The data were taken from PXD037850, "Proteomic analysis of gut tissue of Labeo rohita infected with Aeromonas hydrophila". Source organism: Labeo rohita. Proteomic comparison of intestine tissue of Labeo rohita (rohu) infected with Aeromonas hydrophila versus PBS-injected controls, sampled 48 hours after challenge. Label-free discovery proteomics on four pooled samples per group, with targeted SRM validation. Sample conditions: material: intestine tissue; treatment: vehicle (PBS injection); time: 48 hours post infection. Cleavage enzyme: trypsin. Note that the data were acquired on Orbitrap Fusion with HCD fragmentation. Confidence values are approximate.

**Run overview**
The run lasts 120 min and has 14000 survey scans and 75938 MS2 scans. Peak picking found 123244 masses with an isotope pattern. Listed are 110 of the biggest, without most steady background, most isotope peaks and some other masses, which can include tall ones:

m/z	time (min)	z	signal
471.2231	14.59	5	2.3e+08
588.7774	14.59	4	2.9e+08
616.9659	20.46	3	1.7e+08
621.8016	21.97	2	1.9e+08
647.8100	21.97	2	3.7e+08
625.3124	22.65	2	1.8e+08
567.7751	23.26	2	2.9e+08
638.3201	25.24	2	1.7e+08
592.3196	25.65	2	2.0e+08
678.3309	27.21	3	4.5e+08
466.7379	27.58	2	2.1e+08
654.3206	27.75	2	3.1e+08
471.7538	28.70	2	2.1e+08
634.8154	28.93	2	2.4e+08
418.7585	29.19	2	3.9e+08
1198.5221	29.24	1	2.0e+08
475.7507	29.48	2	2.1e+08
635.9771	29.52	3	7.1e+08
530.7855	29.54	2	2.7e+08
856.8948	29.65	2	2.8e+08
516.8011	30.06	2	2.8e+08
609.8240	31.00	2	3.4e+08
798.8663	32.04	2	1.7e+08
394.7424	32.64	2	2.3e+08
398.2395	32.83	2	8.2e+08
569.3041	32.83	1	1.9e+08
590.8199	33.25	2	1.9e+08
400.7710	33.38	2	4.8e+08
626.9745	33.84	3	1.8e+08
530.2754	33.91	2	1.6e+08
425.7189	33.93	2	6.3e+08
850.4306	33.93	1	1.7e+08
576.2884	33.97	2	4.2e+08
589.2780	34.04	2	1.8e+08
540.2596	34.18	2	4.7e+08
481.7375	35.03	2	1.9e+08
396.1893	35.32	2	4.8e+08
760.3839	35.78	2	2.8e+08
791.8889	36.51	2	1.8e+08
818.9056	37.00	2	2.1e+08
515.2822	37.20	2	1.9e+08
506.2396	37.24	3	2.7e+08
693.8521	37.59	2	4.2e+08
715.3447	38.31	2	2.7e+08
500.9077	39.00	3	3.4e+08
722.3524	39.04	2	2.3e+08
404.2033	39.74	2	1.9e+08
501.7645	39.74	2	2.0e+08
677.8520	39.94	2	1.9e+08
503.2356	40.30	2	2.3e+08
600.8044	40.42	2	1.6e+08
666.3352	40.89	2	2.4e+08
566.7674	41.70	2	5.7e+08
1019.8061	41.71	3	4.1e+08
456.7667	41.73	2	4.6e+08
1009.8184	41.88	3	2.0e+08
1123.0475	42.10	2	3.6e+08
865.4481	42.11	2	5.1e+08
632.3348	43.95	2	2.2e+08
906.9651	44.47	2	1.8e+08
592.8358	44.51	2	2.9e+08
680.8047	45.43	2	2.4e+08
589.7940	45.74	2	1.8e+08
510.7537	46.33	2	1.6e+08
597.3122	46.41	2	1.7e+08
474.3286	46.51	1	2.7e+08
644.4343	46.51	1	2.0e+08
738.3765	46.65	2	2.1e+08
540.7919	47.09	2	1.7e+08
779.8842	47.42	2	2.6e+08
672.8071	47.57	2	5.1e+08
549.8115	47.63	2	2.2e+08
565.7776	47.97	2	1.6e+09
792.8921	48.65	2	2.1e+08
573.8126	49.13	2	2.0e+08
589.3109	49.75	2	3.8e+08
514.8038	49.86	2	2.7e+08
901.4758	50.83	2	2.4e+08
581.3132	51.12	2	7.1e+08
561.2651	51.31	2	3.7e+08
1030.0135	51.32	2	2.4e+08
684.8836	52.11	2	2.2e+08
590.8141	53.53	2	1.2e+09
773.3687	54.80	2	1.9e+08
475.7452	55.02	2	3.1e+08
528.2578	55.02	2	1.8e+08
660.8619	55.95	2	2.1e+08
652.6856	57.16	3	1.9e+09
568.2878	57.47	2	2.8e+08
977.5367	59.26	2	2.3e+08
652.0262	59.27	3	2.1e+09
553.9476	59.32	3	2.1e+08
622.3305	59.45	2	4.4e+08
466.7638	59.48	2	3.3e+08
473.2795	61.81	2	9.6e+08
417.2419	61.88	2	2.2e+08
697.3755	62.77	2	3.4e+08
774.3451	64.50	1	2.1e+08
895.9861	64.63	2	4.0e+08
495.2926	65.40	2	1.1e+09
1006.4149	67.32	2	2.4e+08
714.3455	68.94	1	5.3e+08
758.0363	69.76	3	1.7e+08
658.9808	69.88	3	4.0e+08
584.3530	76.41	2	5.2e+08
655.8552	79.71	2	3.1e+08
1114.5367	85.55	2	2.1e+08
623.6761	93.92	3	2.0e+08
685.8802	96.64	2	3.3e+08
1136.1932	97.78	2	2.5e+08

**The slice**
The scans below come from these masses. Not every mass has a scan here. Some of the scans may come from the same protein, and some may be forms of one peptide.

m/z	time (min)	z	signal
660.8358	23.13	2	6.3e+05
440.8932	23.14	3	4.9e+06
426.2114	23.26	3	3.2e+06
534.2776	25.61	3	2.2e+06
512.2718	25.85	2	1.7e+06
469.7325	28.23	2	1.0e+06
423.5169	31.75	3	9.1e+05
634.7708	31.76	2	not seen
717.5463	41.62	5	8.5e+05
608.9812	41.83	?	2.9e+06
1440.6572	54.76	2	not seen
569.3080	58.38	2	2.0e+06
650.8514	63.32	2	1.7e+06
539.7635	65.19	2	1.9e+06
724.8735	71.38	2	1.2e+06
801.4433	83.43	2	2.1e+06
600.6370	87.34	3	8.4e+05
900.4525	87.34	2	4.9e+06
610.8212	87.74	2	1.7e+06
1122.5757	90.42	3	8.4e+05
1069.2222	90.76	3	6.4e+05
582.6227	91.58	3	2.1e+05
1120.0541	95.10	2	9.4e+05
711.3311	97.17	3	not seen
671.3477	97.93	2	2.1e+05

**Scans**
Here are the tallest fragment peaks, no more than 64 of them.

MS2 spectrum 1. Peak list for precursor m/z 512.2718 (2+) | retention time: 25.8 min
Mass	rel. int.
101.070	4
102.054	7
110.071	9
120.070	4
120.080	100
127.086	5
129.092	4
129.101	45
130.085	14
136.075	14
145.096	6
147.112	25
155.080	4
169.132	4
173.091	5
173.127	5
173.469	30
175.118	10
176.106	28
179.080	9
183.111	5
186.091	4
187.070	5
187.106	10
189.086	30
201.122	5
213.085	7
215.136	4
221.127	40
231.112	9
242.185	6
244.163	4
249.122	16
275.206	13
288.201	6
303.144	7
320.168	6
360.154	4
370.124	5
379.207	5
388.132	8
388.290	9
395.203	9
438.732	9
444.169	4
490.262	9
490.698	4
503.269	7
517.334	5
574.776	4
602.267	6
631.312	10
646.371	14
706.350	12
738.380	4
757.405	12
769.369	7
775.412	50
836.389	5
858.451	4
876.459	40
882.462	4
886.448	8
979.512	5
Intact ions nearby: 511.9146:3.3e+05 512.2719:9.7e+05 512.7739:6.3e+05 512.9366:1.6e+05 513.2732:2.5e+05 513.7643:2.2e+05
Ions assigned:
- 102.054: immonium E
- 120.080: immonium F
- 129.101: y1-H2O
- 130.085: y1-NH3
- 147.112: y1
- 221.127: a2
- 231.112: b2-H2O
- 242.185: int LK
- 249.122: b2
- 275.206: y2
- 360.154: b3-H2O
- 370.124: int EEE-H2O
- 379.207: y6-H2O 2+
- 388.132: int EEE
- 388.290: y3
- 438.732: y7 2+
- 503.269: parent-H2O 2+
- 517.334: y4
- 646.371: y5
- 757.405: y6-H2O
- 775.412: y6
- 858.451: y7-H2O
- 876.459: y7
Candidate sequences:
- FTEEELKK (prob. 0.99)
From: Calpastatin (H4Q32_019634, A0ABQ8LNR3)

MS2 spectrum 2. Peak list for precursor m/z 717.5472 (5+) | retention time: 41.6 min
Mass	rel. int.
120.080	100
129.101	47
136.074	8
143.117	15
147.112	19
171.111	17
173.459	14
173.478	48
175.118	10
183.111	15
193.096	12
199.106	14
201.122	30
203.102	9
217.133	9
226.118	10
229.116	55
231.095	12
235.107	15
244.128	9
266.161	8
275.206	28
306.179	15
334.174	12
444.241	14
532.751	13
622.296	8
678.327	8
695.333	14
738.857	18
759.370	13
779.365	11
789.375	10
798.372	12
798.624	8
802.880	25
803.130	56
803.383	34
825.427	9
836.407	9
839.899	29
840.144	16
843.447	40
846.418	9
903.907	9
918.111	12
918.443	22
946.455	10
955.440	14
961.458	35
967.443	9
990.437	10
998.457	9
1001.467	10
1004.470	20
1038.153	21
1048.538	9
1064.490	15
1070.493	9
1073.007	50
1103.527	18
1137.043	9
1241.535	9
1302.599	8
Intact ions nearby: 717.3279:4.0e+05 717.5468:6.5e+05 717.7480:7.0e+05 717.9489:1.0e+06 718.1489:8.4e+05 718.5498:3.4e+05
Ions assigned:
- 120.080: immonium F
- 129.101: y1-H2O
- 147.112: y1
- 201.122: a2
- 229.116: b2
- 275.206: y2
- 695.333: y12 2+
- 738.857: y13 2+
- 789.375: y14 2+
- 825.427: y7-H2O
- 836.407: y22 3+
- 843.447: y7
- 846.418: y15 2+
- 903.907: y16 2+
- 918.111: y25 3+
- 918.443: y25 3+ 13C
- 990.437: b9
- 1064.490: y19-NH3 2+
- 1073.007: y19 2+
- 1137.043: y20 2+
Candidate sequences:
- LDFPTEEGTSPHKPQLDNTSSSEDKPVQEDKK (prob. 0.90)
From: Bridging integrator 2-like protein (ROHU_033385, A0A498LAU9)

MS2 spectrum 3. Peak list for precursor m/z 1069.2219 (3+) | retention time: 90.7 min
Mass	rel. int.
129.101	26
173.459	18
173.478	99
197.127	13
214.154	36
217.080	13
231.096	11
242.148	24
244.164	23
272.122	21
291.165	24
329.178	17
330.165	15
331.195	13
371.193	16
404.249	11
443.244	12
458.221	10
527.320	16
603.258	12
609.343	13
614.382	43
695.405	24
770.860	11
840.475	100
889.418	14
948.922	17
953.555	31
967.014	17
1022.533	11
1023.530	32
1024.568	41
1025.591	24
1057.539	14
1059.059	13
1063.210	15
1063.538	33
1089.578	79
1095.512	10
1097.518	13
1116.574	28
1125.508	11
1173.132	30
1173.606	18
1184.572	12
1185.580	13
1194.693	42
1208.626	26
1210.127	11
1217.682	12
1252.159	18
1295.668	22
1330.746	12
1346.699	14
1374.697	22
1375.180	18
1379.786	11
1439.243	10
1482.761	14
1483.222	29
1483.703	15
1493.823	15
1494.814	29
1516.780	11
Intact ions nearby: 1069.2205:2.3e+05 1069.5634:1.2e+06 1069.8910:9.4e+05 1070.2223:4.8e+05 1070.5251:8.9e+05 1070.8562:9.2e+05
Ions assigned:
- 129.101: y1-H2O
- 214.154: a2
- 242.148: b2
- 244.164: y2
- 291.165: y6-NH3 2+
- 329.178: b3
- 330.165: int LSE
- 331.195: y3
- 458.221: b4
- 527.320: y5
- 609.343: y12 2+
- 695.405: y7
- 967.014: y19 2+
- 1059.059: y21 2+
- 1063.210: parent-H2O 3+
- 1063.538: parent-NH3 3+
- 1089.578: y11
- 1116.574: y22 2+
- 1173.132: y23 2+
- 1208.626: y24 2+
- 1217.682: y12
- 1252.159: y25 2+
- 1295.668: y26 2+
- 1330.746: y13
- 1374.697: y28 2+
- 1439.243: y29 2+
- 1482.761: y30 2+
Candidate sequences:
- QLSEGTSSALDALSDTLADIKPAPEPAPVSPK (prob. 0.90)
From: Calpastatin (H4Q32_019634, A0ABQ8LNR3)

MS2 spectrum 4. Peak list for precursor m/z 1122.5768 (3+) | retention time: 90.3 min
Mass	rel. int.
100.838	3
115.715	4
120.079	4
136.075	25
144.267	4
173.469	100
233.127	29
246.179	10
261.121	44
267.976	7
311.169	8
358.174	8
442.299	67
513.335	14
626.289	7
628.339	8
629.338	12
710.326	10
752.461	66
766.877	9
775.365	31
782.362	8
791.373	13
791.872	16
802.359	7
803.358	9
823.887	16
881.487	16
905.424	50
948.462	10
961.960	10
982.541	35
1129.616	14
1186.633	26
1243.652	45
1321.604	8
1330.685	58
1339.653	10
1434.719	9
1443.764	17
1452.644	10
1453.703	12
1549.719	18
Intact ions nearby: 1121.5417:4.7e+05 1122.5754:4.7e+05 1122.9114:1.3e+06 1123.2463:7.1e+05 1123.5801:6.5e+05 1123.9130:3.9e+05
Ions assigned:
- 120.079: immonium F
- 136.075: immonium Y
- 233.127: a2
- 246.179: y2
- 261.121: b2
- 311.169: int PAAA
- 358.174: b3
- 442.299: y4
- 513.335: y5
- 752.461: y8
- 782.362: b15-H2O 2+
- 791.373: b15 2+
- 791.872: b15 2+ 13C
- 881.487: y9
- 905.424: b17 2+
- 961.960: b18 2+
- 982.541: y10
- 1129.616: y11
- 1186.633: y12
- 1243.652: y13
- 1330.685: y14
- 1443.764: y15
- 1453.703: b29-H2O 2+
Candidate sequences:
- YPPPPKEPSLSSDDALDILSGGFTEPAAAPVVK (prob. 0.90)
From: Calpastatin (H4Q32_019634, A0ABQ8LNR3)

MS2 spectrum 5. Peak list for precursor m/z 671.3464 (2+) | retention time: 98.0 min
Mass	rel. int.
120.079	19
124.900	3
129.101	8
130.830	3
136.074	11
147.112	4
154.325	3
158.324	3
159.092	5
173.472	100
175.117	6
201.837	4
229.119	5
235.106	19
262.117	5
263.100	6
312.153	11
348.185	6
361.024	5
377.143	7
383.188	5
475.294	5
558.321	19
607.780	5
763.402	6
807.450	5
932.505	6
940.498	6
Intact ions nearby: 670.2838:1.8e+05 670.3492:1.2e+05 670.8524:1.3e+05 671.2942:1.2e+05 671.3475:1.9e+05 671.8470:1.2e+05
Ions assigned:
- 120.079: immonium F
- 129.101: y1-H2O
- 147.112: y1
- 235.106: a2
- 263.100: b2
- 348.185: y3
- 558.321: y5
- 932.505: y8
Candidate sequences:
- DFFNFLPLSNK (prob. 0.99)
From: Propionyl-CoA carboxylase beta chain, mitochondrial (H4Q32_004081, A0ABQ8MXL1)

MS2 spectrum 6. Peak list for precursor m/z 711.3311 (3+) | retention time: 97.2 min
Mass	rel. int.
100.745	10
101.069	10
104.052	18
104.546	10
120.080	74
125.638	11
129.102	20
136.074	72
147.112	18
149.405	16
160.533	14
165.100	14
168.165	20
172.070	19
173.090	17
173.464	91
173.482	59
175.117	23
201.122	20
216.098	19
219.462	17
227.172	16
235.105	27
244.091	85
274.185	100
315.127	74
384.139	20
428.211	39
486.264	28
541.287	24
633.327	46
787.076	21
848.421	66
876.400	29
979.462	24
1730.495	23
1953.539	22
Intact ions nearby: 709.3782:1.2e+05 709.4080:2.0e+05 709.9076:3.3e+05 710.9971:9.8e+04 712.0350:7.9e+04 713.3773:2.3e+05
Ions assigned:
- 101.069: immonium Q
- 104.052: immonium M
- 120.080: immonium F
- 136.074: immonium Y
- 175.117: y1
- 216.098: a2
- 227.172: int LI
- 244.091: b2
- 274.185: y2
- 315.127: b3
- 428.211: b4
- 486.264: y4
- 541.287: b5
- 633.327: y5
- 848.421: y7
- 979.462: y8
Candidate sequences:
- DQALITMESYMSQFPDVR isolated at M+1 (prob. 0.99)
From: Bridging integrator 2-like protein (ROHU_033385, A0A498LAU9)

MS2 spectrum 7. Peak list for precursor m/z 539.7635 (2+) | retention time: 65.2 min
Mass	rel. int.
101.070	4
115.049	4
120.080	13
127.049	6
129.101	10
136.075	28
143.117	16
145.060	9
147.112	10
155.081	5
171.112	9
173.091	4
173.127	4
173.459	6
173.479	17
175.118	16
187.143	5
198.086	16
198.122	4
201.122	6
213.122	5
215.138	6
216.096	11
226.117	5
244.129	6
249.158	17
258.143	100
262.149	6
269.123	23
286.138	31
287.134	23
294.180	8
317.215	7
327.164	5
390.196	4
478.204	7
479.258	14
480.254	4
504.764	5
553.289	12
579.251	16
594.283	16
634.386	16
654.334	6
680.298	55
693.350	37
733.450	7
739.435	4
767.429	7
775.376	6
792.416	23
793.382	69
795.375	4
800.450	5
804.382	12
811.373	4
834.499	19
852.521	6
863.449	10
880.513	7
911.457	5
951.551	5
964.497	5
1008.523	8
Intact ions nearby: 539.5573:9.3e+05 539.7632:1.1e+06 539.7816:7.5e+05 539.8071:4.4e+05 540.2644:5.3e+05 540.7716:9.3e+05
Ions assigned:
- 120.080: immonium F
- 129.101: y1-H2O
- 143.117: a2
- 147.112: y1
- 171.112: b2
- 258.143: a3
- 286.138: b3
- 294.180: y2
- 680.298: y5
- 775.376: y6-H2O
- 793.382: y6
Candidate sequences:
- VADLEPC[Carbamidomethyl]FK (prob. 0.30)
- something unlisted (prob. 0.70)
From: Protein FAM200B (H4Q32_031253, A0ABQ8L8V1), if the peptide is right
Probable second peptide in the scan: SGVTVFAVGIK/2 at m/z 539.32, with b2 145.060, b3 244.129, y3 317.215, y6 634.386, y7 733.450, y8 834.499

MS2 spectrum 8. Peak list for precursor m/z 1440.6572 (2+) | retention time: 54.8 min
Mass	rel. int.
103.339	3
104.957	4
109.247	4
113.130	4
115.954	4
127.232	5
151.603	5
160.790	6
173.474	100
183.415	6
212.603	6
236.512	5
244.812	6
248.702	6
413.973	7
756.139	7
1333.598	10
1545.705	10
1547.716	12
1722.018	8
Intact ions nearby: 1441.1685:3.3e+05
Ions assigned: none
Candidate sequences: unknown

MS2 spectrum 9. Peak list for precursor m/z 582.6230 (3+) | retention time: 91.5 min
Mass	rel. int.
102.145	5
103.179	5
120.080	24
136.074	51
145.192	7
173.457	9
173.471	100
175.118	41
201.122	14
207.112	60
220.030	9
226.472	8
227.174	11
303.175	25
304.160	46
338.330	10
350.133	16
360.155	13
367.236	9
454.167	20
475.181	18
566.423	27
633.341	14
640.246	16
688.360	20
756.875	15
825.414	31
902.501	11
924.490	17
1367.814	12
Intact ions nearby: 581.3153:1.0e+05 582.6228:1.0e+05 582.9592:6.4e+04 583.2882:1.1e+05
Ions assigned:
- 136.074: immonium Y
- 175.118: y1
- 207.112: a2
- 304.160: y2
- 350.133: b3
- 360.155: int DML
- 475.181: int DMLD
- 633.341: y11 2+
- 688.360: y6
- 825.414: y7
- 924.490: y8
Candidate sequences:
- AYDMLDIVHGIVDER (prob. 0.99)
From: Propionyl-CoA carboxylase beta chain, mitochondrial (H4Q32_004081, A0ABQ8MXL1)

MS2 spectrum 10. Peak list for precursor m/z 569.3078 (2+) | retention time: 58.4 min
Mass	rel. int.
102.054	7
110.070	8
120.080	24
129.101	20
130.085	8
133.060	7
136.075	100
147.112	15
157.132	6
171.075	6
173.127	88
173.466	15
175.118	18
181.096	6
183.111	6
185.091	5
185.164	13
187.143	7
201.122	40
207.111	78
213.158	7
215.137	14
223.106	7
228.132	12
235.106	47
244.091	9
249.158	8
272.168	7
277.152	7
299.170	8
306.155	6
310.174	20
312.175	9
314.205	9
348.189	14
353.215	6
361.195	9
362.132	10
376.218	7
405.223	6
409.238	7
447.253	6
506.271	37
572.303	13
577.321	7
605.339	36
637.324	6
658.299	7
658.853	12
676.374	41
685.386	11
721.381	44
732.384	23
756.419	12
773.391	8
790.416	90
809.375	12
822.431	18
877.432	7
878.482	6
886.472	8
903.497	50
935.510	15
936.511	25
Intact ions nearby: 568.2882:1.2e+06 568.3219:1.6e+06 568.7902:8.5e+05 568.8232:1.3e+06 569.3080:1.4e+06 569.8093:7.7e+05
Ions assigned:
- 136.075: immonium Y
- 175.118: y1
- 207.111: a2
- 228.132: int LN
- 235.106: b2
- 249.158: int YL-CO
- 277.152: int YL
- 299.170: int LNA
- 306.155: y2
- 348.189: b3
- 405.223: y3
- 506.271: y4
- 605.339: y5
- 676.374: y6
- 773.391: y7-NH3
- 790.416: y7
- 886.472: y8-NH3
- 903.497: y8
Candidate sequences:
- AYLNAVTVMR (prob. 0.99)
From: Bridging integrator 2-like protein (ROHU_033385, A0A498LAU9)
Probable second peptide in the scan: SILTPTFSAAK/2 at m/z 568.32, with y1 147.112, b2 201.122, b3 314.205, y4 376.218, y7 721.381, y8 822.431, y9 935.510

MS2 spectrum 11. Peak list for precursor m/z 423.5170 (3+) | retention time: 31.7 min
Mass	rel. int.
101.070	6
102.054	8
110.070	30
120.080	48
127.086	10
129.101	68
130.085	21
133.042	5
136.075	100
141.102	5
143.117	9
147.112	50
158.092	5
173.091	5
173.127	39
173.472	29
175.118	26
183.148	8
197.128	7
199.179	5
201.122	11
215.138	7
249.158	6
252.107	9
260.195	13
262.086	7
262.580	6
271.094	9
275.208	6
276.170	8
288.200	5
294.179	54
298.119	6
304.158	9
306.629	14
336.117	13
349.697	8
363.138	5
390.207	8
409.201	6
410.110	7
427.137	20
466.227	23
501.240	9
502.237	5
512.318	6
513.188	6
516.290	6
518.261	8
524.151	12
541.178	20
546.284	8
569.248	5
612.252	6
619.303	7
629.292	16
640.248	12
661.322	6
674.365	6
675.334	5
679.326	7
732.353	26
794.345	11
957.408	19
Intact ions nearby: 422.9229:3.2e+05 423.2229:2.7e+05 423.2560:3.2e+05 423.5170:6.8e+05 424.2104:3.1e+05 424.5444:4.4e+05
Ions assigned:
- 102.054: immonium E
- 110.070: immonium H
- 120.080: immonium F
- 129.101: y1-H2O
- 130.085: y1-NH3
- 133.042: a1
- 136.075: immonium Y
- 147.112: y1
- 252.107: int HN
- 262.086: a2
- 262.580: b4-NH3 2+
- 271.094: b4 2+
- 276.170: y2-H2O
- 294.179: y2
- 336.117: int YGD
- 409.201: y3
- 427.137: b3
- 466.227: y4
- 513.188: a4
- 524.151: b4-NH3
- 541.178: b4
- 612.252: a5
- 629.292: y5
- 640.248: b5
Candidate sequences:
- C[Carbamidomethyl]EHNVYGDFK (prob. 0.99)
From: Glycine N-methyltransferase (H4Q32_011432, A0ABQ8LXI7)

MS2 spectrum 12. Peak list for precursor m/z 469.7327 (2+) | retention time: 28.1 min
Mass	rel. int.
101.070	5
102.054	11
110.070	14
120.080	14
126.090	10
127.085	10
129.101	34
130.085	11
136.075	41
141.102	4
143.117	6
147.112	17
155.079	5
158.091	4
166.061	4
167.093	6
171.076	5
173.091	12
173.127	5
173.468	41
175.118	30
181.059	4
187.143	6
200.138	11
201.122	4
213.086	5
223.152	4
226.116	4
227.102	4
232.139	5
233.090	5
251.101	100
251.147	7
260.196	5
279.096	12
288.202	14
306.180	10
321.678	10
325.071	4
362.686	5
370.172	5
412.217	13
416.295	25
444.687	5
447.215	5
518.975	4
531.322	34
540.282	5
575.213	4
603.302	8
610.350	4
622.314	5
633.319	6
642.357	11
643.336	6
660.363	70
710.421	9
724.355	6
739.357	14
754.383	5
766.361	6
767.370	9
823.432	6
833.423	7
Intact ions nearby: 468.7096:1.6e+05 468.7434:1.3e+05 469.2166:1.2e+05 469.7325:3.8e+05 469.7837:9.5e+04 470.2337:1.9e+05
Ions assigned:
- 102.054: immonium E
- 136.075: immonium Y
- 158.091: y1-NH3
- 175.118: y1
- 251.101: a2
- 279.096: b2
- 288.202: y2
- 321.678: y5-H2O 2+
- 412.217: y6 2+
- 416.295: y3
- 531.322: y4
- 642.357: y5-H2O
- 643.336: y5-NH3
- 660.363: y5
- 823.432: y6
Candidate sequences:
- DYEDKLR (prob. 0.99)
From: Bridging integrator 2-like protein (ROHU_033385, A0A498LAU9)

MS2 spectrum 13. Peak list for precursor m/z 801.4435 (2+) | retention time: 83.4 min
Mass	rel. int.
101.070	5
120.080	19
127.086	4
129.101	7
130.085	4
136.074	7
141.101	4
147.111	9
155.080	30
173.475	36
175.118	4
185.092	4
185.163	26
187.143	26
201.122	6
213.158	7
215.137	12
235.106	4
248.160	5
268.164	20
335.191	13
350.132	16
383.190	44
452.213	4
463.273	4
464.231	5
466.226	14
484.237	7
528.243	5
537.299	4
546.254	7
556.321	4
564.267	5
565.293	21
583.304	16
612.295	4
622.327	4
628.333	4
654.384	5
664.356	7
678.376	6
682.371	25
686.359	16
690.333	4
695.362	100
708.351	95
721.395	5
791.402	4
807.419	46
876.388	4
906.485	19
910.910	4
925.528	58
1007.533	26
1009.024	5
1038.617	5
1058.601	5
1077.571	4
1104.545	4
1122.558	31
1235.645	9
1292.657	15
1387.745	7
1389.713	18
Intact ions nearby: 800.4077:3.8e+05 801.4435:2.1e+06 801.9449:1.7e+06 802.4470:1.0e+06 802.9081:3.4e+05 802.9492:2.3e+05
Ions assigned:
- 120.080: immonium F
- 127.086: int PG-CO
- 129.101: y1-H2O
- 130.085: y1-NH3
- 147.111: y1
- 155.080: int PG
- 185.163: a2
- 201.122: int TV
- 213.158: b2
- 248.160: y2
- 268.164: int PGL
- 335.191: y3
- 383.190: int PGLD
- 464.231: y4
- 484.237: int PGLDT
- 583.304: int PGLDTV
- 678.376: b7-H2O
- 686.359: y13-H2O 2+
- 695.362: y13 2+
- 708.351: y6
- 807.419: y7
- 906.485: y8
- 1007.533: y9
- 1104.545: y10-H2O
- 1122.558: y10
- 1235.645: y11
- 1292.657: y12
- 1389.713: y13
Candidate sequences:
- LVPGLDTVVPFESTK (prob. 0.99)
From: Propionyl-CoA carboxylase beta chain, mitochondrial (H4Q32_004081, A0ABQ8MXL1)

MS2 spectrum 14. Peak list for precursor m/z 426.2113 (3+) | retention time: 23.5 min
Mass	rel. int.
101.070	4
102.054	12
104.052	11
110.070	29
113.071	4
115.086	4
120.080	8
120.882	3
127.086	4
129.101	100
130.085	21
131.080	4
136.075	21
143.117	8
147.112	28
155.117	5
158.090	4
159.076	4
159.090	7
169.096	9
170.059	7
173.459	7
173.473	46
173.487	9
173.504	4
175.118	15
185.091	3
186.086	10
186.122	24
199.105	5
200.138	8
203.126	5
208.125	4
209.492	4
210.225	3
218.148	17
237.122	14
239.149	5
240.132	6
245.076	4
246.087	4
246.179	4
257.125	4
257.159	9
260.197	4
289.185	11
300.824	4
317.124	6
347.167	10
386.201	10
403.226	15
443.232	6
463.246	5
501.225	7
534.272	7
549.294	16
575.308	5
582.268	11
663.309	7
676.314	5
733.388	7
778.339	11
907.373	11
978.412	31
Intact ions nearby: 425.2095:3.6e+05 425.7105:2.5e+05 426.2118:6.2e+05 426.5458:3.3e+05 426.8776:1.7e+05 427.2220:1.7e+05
Ions assigned:
- 102.054: immonium E
- 104.052: immonium M
- 129.101: y1-H2O
- 130.085: y1-NH3
- 143.117: a2
- 147.112: y1
- 200.138: y2-H2O
- 218.148: y2
- 257.125: int NAA
- 257.159: int GKA
- 289.185: y3
- 317.124: int MNA
- 386.201: y4-NH3
- 403.226: y4
- 534.272: y5
- 582.268: y11 2+
- 663.309: y6
- 778.339: y7
- 907.373: y8
- 978.412: y9
Candidate sequences:
- IGKAEDEMNAAK (prob. 0.99)
From: Bridging integrator 2-like protein (ROHU_033385, A0A498LAU9)

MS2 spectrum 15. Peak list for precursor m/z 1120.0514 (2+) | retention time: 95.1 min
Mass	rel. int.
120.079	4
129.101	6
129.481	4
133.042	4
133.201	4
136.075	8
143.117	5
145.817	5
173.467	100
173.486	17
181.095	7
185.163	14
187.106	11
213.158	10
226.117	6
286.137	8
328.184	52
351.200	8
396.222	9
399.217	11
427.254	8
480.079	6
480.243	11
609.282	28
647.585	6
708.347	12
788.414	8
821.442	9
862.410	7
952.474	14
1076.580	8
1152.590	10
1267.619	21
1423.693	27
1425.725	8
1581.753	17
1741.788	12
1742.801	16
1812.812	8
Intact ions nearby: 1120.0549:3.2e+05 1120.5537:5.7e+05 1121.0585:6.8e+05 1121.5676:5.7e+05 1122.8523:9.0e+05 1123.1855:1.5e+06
Ions assigned:
- 120.079: immonium F
- 129.101: y1-H2O
- 133.042: immonium C(cam)
- 185.163: a2
- 213.158: b2
- 286.137: int DVA
- 328.184: b3
- 351.200: y3
- 427.254: b4
- 480.243: y4
- 609.282: y5
- 708.347: y6
- 821.442: y7
- 862.410: y16-H2O 2+
- 952.474: y8
- 1152.590: y10
- 1267.619: y11
- 1423.693: y13
- 1581.753: y15
- 1741.788: y16
- 1742.801: y16 13C
- 1812.812: y17
Candidate sequences:
- VLDVAC[Carbamidomethyl]GTGVDSIMLVEEGFK (prob. 0.99)
From: Glycine N-methyltransferase (H4Q32_011432, A0ABQ8LXI7)

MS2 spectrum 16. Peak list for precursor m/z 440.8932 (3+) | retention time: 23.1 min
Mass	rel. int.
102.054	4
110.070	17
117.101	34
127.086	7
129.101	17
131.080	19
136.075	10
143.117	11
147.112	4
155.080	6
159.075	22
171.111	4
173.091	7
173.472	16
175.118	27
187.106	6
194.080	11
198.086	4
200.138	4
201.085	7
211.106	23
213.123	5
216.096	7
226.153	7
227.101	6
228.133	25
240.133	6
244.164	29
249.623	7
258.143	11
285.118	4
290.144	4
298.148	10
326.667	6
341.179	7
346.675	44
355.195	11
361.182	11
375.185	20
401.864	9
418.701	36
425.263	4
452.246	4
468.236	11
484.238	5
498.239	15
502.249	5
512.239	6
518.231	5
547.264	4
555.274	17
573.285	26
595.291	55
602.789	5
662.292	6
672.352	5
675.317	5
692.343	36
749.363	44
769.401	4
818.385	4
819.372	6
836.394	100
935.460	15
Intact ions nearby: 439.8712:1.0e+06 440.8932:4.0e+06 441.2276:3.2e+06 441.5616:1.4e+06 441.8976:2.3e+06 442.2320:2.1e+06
Ions assigned:
- 110.070: immonium H
- 127.086: int GP-CO
- 131.080: int SA-CO
- 143.117: int AV-CO
- 155.080: int GP
- 159.075: int SA
- 171.111: int AV
- 175.118: y1
- 187.106: int VS
- 198.086: int QS-H2O
- 200.138: a2
- 211.106: b2-NH3
- 216.096: int QS
- 228.133: b2
- 240.133: int SAV-H2O
- 249.623: y4 2+
- 258.143: int SAV
- 290.144: y2
- 298.148: y5 2+
- 341.179: int VSGP
- 346.675: y6 2+
- 361.182: y3
- 375.185: y7 2+
- 418.701: y8 2+
- 468.236: y9 2+
- 498.239: y4
- 518.231: int PPHAD
- 547.264: y11 2+
- 555.274: b6-NH3
- 595.291: y5
- 602.789: y12-NH3 2+
- 675.317: y6-NH3
- 692.343: y6
- 749.363: y7
- 818.385: y8-H2O
- 819.372: y8-NH3
- 836.394: y8
- 935.460: y9
Candidate sequences:
- VQSAVSGPPHADR (prob. 0.99)
From: Calpastatin (H4Q32_019634, A0ABQ8LNR3)

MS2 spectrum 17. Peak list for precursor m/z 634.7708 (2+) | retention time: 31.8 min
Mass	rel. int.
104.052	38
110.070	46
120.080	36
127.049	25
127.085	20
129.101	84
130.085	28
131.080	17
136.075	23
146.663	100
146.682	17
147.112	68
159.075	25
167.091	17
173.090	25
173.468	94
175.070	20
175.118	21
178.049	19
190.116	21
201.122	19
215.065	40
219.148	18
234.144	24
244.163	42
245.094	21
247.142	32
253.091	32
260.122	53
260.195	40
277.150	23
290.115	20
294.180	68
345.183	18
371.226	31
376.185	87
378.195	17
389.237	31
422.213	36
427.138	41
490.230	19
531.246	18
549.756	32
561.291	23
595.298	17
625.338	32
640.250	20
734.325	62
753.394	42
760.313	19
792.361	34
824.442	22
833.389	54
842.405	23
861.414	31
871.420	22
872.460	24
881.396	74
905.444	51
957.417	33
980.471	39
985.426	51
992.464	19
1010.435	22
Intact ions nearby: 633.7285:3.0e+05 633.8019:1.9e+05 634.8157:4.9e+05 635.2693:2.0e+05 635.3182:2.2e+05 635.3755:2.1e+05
The same neutral mass as scan 11, in a different charge state and at about the same time. Shared peaks include scan 11's b3, b5, y1 and y2.
Ions assigned:
- 110.070: immonium H
- 120.080: immonium F
- 129.101: y1-H2O
- 130.085: y1-NH3
- 136.075: immonium Y
- 147.112: y1
- 277.150: y2-NH3
- 294.180: y2
- 427.138: b3
- 490.230: y8 2+
- 640.250: b5
- 842.405: y7
Candidate sequences:
- C[Carbamidomethyl]EHNVYGDFK (prob. 0.98)
From: Glycine N-methyltransferase (H4Q32_011432, A0ABQ8LXI7)

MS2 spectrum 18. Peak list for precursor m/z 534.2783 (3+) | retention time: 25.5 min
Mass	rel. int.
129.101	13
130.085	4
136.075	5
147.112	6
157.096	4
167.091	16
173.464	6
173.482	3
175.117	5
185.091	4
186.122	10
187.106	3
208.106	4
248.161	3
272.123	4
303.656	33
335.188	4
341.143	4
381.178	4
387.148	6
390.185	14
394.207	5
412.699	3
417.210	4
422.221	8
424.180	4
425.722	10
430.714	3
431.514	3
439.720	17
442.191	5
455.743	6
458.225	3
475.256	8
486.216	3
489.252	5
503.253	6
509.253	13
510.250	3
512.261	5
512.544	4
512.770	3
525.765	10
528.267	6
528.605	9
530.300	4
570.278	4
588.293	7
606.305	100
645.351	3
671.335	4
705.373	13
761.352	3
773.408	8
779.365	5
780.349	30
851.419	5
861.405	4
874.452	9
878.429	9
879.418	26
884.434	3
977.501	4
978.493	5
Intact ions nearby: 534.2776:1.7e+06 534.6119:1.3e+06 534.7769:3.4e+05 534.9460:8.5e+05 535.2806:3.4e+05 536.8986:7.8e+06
Ions assigned:
- 129.101: y1-H2O
- 130.085: y1-NH3
- 147.112: y1
- 157.096: int PS-CO
- 185.091: int PS
- 186.122: int GK
- 208.106: b2-H2O
- 248.161: y2
- 272.123: int PSS
- 303.656: y6 2+
- 335.188: y3
- 387.148: int PSSD
- 390.185: b8-H2O 2+
- 394.207: b4-NH3
- 422.221: y4
- 439.720: b9-H2O 2+
- 486.216: int PSSDV
- 489.252: b10-H2O 2+
- 509.253: y5
- 528.267: parent-H2O 3+
- 528.605: parent-H2O 3+ 13C
- 588.293: y6-H2O
- 606.305: y6
- 705.373: y7
- 779.365: b8-H2O
- 780.349: b8-NH3
- 878.429: b9-H2O
- 879.418: b9-NH3
- 977.501: b10-H2O
Candidate sequences:
- QPGKPSSDVVPSSSTK (prob. 0.90)
From: Calpastatin (H4Q32_019634, A0ABQ8LNR3)

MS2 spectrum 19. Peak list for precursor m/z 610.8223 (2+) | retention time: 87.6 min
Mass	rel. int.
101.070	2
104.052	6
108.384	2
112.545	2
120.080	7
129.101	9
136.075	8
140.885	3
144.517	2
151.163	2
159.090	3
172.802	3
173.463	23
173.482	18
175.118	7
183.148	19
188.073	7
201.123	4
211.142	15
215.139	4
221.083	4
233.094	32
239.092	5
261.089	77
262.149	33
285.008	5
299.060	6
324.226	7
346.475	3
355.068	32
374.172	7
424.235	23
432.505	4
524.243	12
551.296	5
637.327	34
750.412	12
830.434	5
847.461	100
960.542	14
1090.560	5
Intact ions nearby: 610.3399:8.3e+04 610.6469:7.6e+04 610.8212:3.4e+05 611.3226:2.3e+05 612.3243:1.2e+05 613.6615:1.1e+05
Ions assigned:
- 104.052: immonium M
- 120.080: immonium F
- 175.118: y1
- 183.148: int LP-CO
- 211.142: int LP
- 233.094: a2
- 261.089: b2
- 262.149: y2
- 324.226: int LPI
- 374.172: b3
- 424.235: y7 2+
- 524.243: y4
- 637.327: y5
- 750.412: y6
- 830.434: y7-NH3
- 847.461: y7
- 960.542: y8
Candidate sequences:
- MELPILFDSR (prob. 0.99)
From: Bridging integrator 2-like protein (ROHU_033385, A0A498LAU9)

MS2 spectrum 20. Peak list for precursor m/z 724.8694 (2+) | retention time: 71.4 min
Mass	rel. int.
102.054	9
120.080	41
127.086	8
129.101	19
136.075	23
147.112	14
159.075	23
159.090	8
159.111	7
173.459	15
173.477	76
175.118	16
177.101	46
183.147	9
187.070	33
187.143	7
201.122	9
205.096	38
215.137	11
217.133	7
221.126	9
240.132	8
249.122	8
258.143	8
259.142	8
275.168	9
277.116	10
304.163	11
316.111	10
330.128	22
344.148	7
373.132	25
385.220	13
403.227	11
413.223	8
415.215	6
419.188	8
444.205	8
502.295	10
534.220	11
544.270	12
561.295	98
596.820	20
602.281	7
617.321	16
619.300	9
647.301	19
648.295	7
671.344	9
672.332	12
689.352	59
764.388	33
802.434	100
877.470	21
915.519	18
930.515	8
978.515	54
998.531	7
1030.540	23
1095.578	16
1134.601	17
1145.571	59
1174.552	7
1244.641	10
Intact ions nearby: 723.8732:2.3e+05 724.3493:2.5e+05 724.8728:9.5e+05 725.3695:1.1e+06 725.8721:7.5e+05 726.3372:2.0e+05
Ions assigned:
- 120.080: immonium F
- 175.118: y1
- 177.101: a2
- 205.096: b2
- 304.163: b3
- 330.128: int VDD
- 419.188: b4
- 534.220: b5
- 544.270: y5-NH3
- 561.295: y5
- 619.300: a6
- 647.301: b6
- 671.344: y6-H2O
- 672.332: y6-NH3
- 689.352: y6
- 802.434: y7
- 915.519: y8
- 1030.540: y9
- 1145.571: y10
- 1244.641: y11
Candidate sequences:
- GFVDDIIQPSTTR (prob. 0.90)
From: Propionyl-CoA carboxylase beta chain, mitochondrial (H4Q32_004081, A0ABQ8MXL1)
Probable second peptide in the scan: DAEGVTLFDVQQK/2 at m/z 725.37, with y1 147.112, b2 187.070, y2 275.168, b3 316.111, b4 373.132, y3 403.227, y4 502.295, y5 617.321, y6 764.388, y7 877.470, y8 978.515, y10 1134.601

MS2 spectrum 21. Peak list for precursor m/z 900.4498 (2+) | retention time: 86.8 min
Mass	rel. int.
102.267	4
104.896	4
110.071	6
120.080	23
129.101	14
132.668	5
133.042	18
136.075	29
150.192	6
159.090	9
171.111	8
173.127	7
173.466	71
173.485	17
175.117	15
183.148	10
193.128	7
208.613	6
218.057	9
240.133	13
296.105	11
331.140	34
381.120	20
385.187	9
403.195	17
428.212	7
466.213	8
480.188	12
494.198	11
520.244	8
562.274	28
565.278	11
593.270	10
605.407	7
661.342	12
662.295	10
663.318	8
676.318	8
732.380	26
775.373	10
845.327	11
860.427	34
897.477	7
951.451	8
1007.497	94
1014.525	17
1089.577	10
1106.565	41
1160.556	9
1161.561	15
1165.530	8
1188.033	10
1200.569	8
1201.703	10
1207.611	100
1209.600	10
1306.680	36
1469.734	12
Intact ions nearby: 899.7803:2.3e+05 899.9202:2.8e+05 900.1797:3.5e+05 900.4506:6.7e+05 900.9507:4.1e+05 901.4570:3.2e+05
Ions assigned:
- 120.080: immonium F
- 133.042: immonium C(cam)
- 136.075: immonium Y
- 171.111: b2
- 175.117: y1
- 218.057: int GC[Carbamidomethyl]
- 331.140: b3
- 381.120: int GC[Carbamidomethyl]Y
- 480.188: int GC[Carbamidomethyl]YV
- 494.198: b4
- 562.274: y4
- 565.278: a5
- 593.270: b5
- 661.342: y5
- 732.380: y6
- 775.373: b7-H2O
- 860.427: y7
- 1007.497: y8
- 1106.565: y9
- 1207.611: y10
- 1306.680: y11
- 1469.734: y12
Candidate sequences:
- IGC[Carbamidomethyl]YVTVFQAVC[Carbamidomethyl]NLR (prob. 0.99)
From: Bridging integrator 2-like protein (ROHU_033385, A0A498LAU9)

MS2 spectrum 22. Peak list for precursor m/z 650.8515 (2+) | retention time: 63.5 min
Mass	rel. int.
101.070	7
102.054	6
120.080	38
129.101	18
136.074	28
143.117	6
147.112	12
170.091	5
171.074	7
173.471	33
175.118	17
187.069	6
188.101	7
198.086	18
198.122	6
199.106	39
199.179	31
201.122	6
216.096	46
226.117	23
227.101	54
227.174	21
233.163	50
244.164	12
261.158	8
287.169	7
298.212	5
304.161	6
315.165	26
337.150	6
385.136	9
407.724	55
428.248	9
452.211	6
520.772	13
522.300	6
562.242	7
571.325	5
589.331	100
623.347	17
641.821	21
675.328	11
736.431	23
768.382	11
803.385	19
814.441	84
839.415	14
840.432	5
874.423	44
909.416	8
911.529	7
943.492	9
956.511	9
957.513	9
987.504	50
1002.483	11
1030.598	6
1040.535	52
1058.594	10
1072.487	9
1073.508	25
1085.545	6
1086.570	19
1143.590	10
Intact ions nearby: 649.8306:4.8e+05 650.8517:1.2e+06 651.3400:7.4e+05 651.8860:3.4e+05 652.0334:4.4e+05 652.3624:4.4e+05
Ions assigned:
- 101.070: immonium Q
- 102.054: immonium E
- 120.080: immonium F
- 129.101: y1-H2O
- 147.112: y1
- 233.163: a2
- 261.158: b2
- 407.724: y7 2+
- 452.211: int PEPQ
- 520.772: y9 2+
- 571.325: y5-H2O
- 589.331: y5
- 814.441: y7
- 1040.535: y9
Candidate sequences:
- FIPEPQPPTFK (prob. 0.99)
From: Calpastatin (H4Q32_019634, A0ABQ8LNR3)

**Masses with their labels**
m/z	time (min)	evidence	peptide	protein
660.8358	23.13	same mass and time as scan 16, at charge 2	VQSAVSGPPHADR	Calpastatin (A0ABQ8LNR3)
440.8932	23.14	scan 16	VQSAVSGPPHADR	Calpastatin (A0ABQ8LNR3)
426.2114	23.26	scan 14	IGKAEDEMNAAK	Bridging integrator 2-like protein (A0A498LAU9)
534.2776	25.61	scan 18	QPGKPSSDVVPSSSTK	Calpastatin (A0ABQ8LNR3)
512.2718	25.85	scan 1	FTEEELKK	Calpastatin (A0ABQ8LNR3)
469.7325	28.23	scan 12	DYEDKLR	Bridging integrator 2-like protein (A0A498LAU9)
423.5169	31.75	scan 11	C[Carbamidomethyl]EHNVYGDFK	Glycine N-methyltransferase (A0ABQ8LXI7)
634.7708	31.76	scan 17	C[Carbamidomethyl]EHNVYGDFK	Glycine N-methyltransferase (A0ABQ8LXI7)
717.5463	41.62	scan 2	LDFPTEEGTSPHKPQLDNTSSSEDKPVQEDKK	Bridging integrator 2-like protein (A0A498LAU9)
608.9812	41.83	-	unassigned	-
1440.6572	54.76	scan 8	unassigned	-
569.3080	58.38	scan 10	AYLNAVTVMR	Bridging integrator 2-like protein (A0A498LAU9)
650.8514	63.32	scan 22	FIPEPQPPTFK	Calpastatin (A0ABQ8LNR3)
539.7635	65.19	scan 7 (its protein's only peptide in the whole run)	VADLEPC[Carbamidomethyl]FK (only a guess)	Protein FAM200B (A0ABQ8L8V1), if the peptide is right (rests on one peptide)
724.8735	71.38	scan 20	GFVDDIIQPSTTR	Propionyl-CoA carboxylase beta chain, mitochondrial (A0ABQ8MXL1)
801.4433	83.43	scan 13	LVPGLDTVVPFESTK	Propionyl-CoA carboxylase beta chain, mitochondrial (A0ABQ8MXL1)
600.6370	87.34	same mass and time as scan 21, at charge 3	IGC[Carbamidomethyl]YVTVFQAVC[Carbamidomethyl]NLR	Bridging integrator 2-like protein (A0A498LAU9)
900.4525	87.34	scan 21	IGC[Carbamidomethyl]YVTVFQAVC[Carbamidomethyl]NLR	Bridging integrator 2-like protein (A0A498LAU9)
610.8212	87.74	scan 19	MELPILFDSR	Bridging integrator 2-like protein (A0A498LAU9)
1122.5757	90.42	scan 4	YPPPPKEPSLSSDDALDILSGGFTEPAAAPVVK	Calpastatin (A0ABQ8LNR3)
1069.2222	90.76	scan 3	QLSEGTSSALDALSDTLADIKPAPEPAPVSPK	Calpastatin (A0ABQ8LNR3)
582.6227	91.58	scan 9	AYDMLDIVHGIVDER	Propionyl-CoA carboxylase beta chain, mitochondrial (A0ABQ8MXL1)
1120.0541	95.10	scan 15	VLDVAC[Carbamidomethyl]GTGVDSIMLVEEGFK	Glycine N-methyltransferase (A0ABQ8LXI7)
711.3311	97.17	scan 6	DQALITMESYMSQFPDVR isolated at M+1	Bridging integrator 2-like protein (A0A498LAU9)
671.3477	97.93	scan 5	DFFNFLPLSNK	Propionyl-CoA carboxylase beta chain, mitochondrial (A0ABQ8MXL1)

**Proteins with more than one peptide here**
- Scans 1, 3, 4, 16, 18 and 22: 6 peptides of Calpastatin (H4Q32_019634, A0ABQ8LNR3). These scans cover residues 542-582, 613-657, 670-680 and 732-747 of its 751 residues.
- Scans 2, 6, 10, 12, 14, 19 and 21: 7 peptides of Bridging integrator 2-like protein (ROHU_033385, A0A498LAU9). These scans cover residues 67-76, 113-137, 171-182, 194-218 and 334-365 of its 503 residues.
- Scans 5, 9, 13 and 20: 4 peptides of Propionyl-CoA carboxylase beta chain, mitochondrial (H4Q32_004081, A0ABQ8MXL1). These scans cover residues 293-303, 318-347 and 495-507 of its 534 residues.
- Scans 11, 15 and 17: 2 peptides of Glycine N-methyltransferase (H4Q32_011432, A0ABQ8LXI7). These scans cover residues 61-81 and 245-254 of its 275 residues.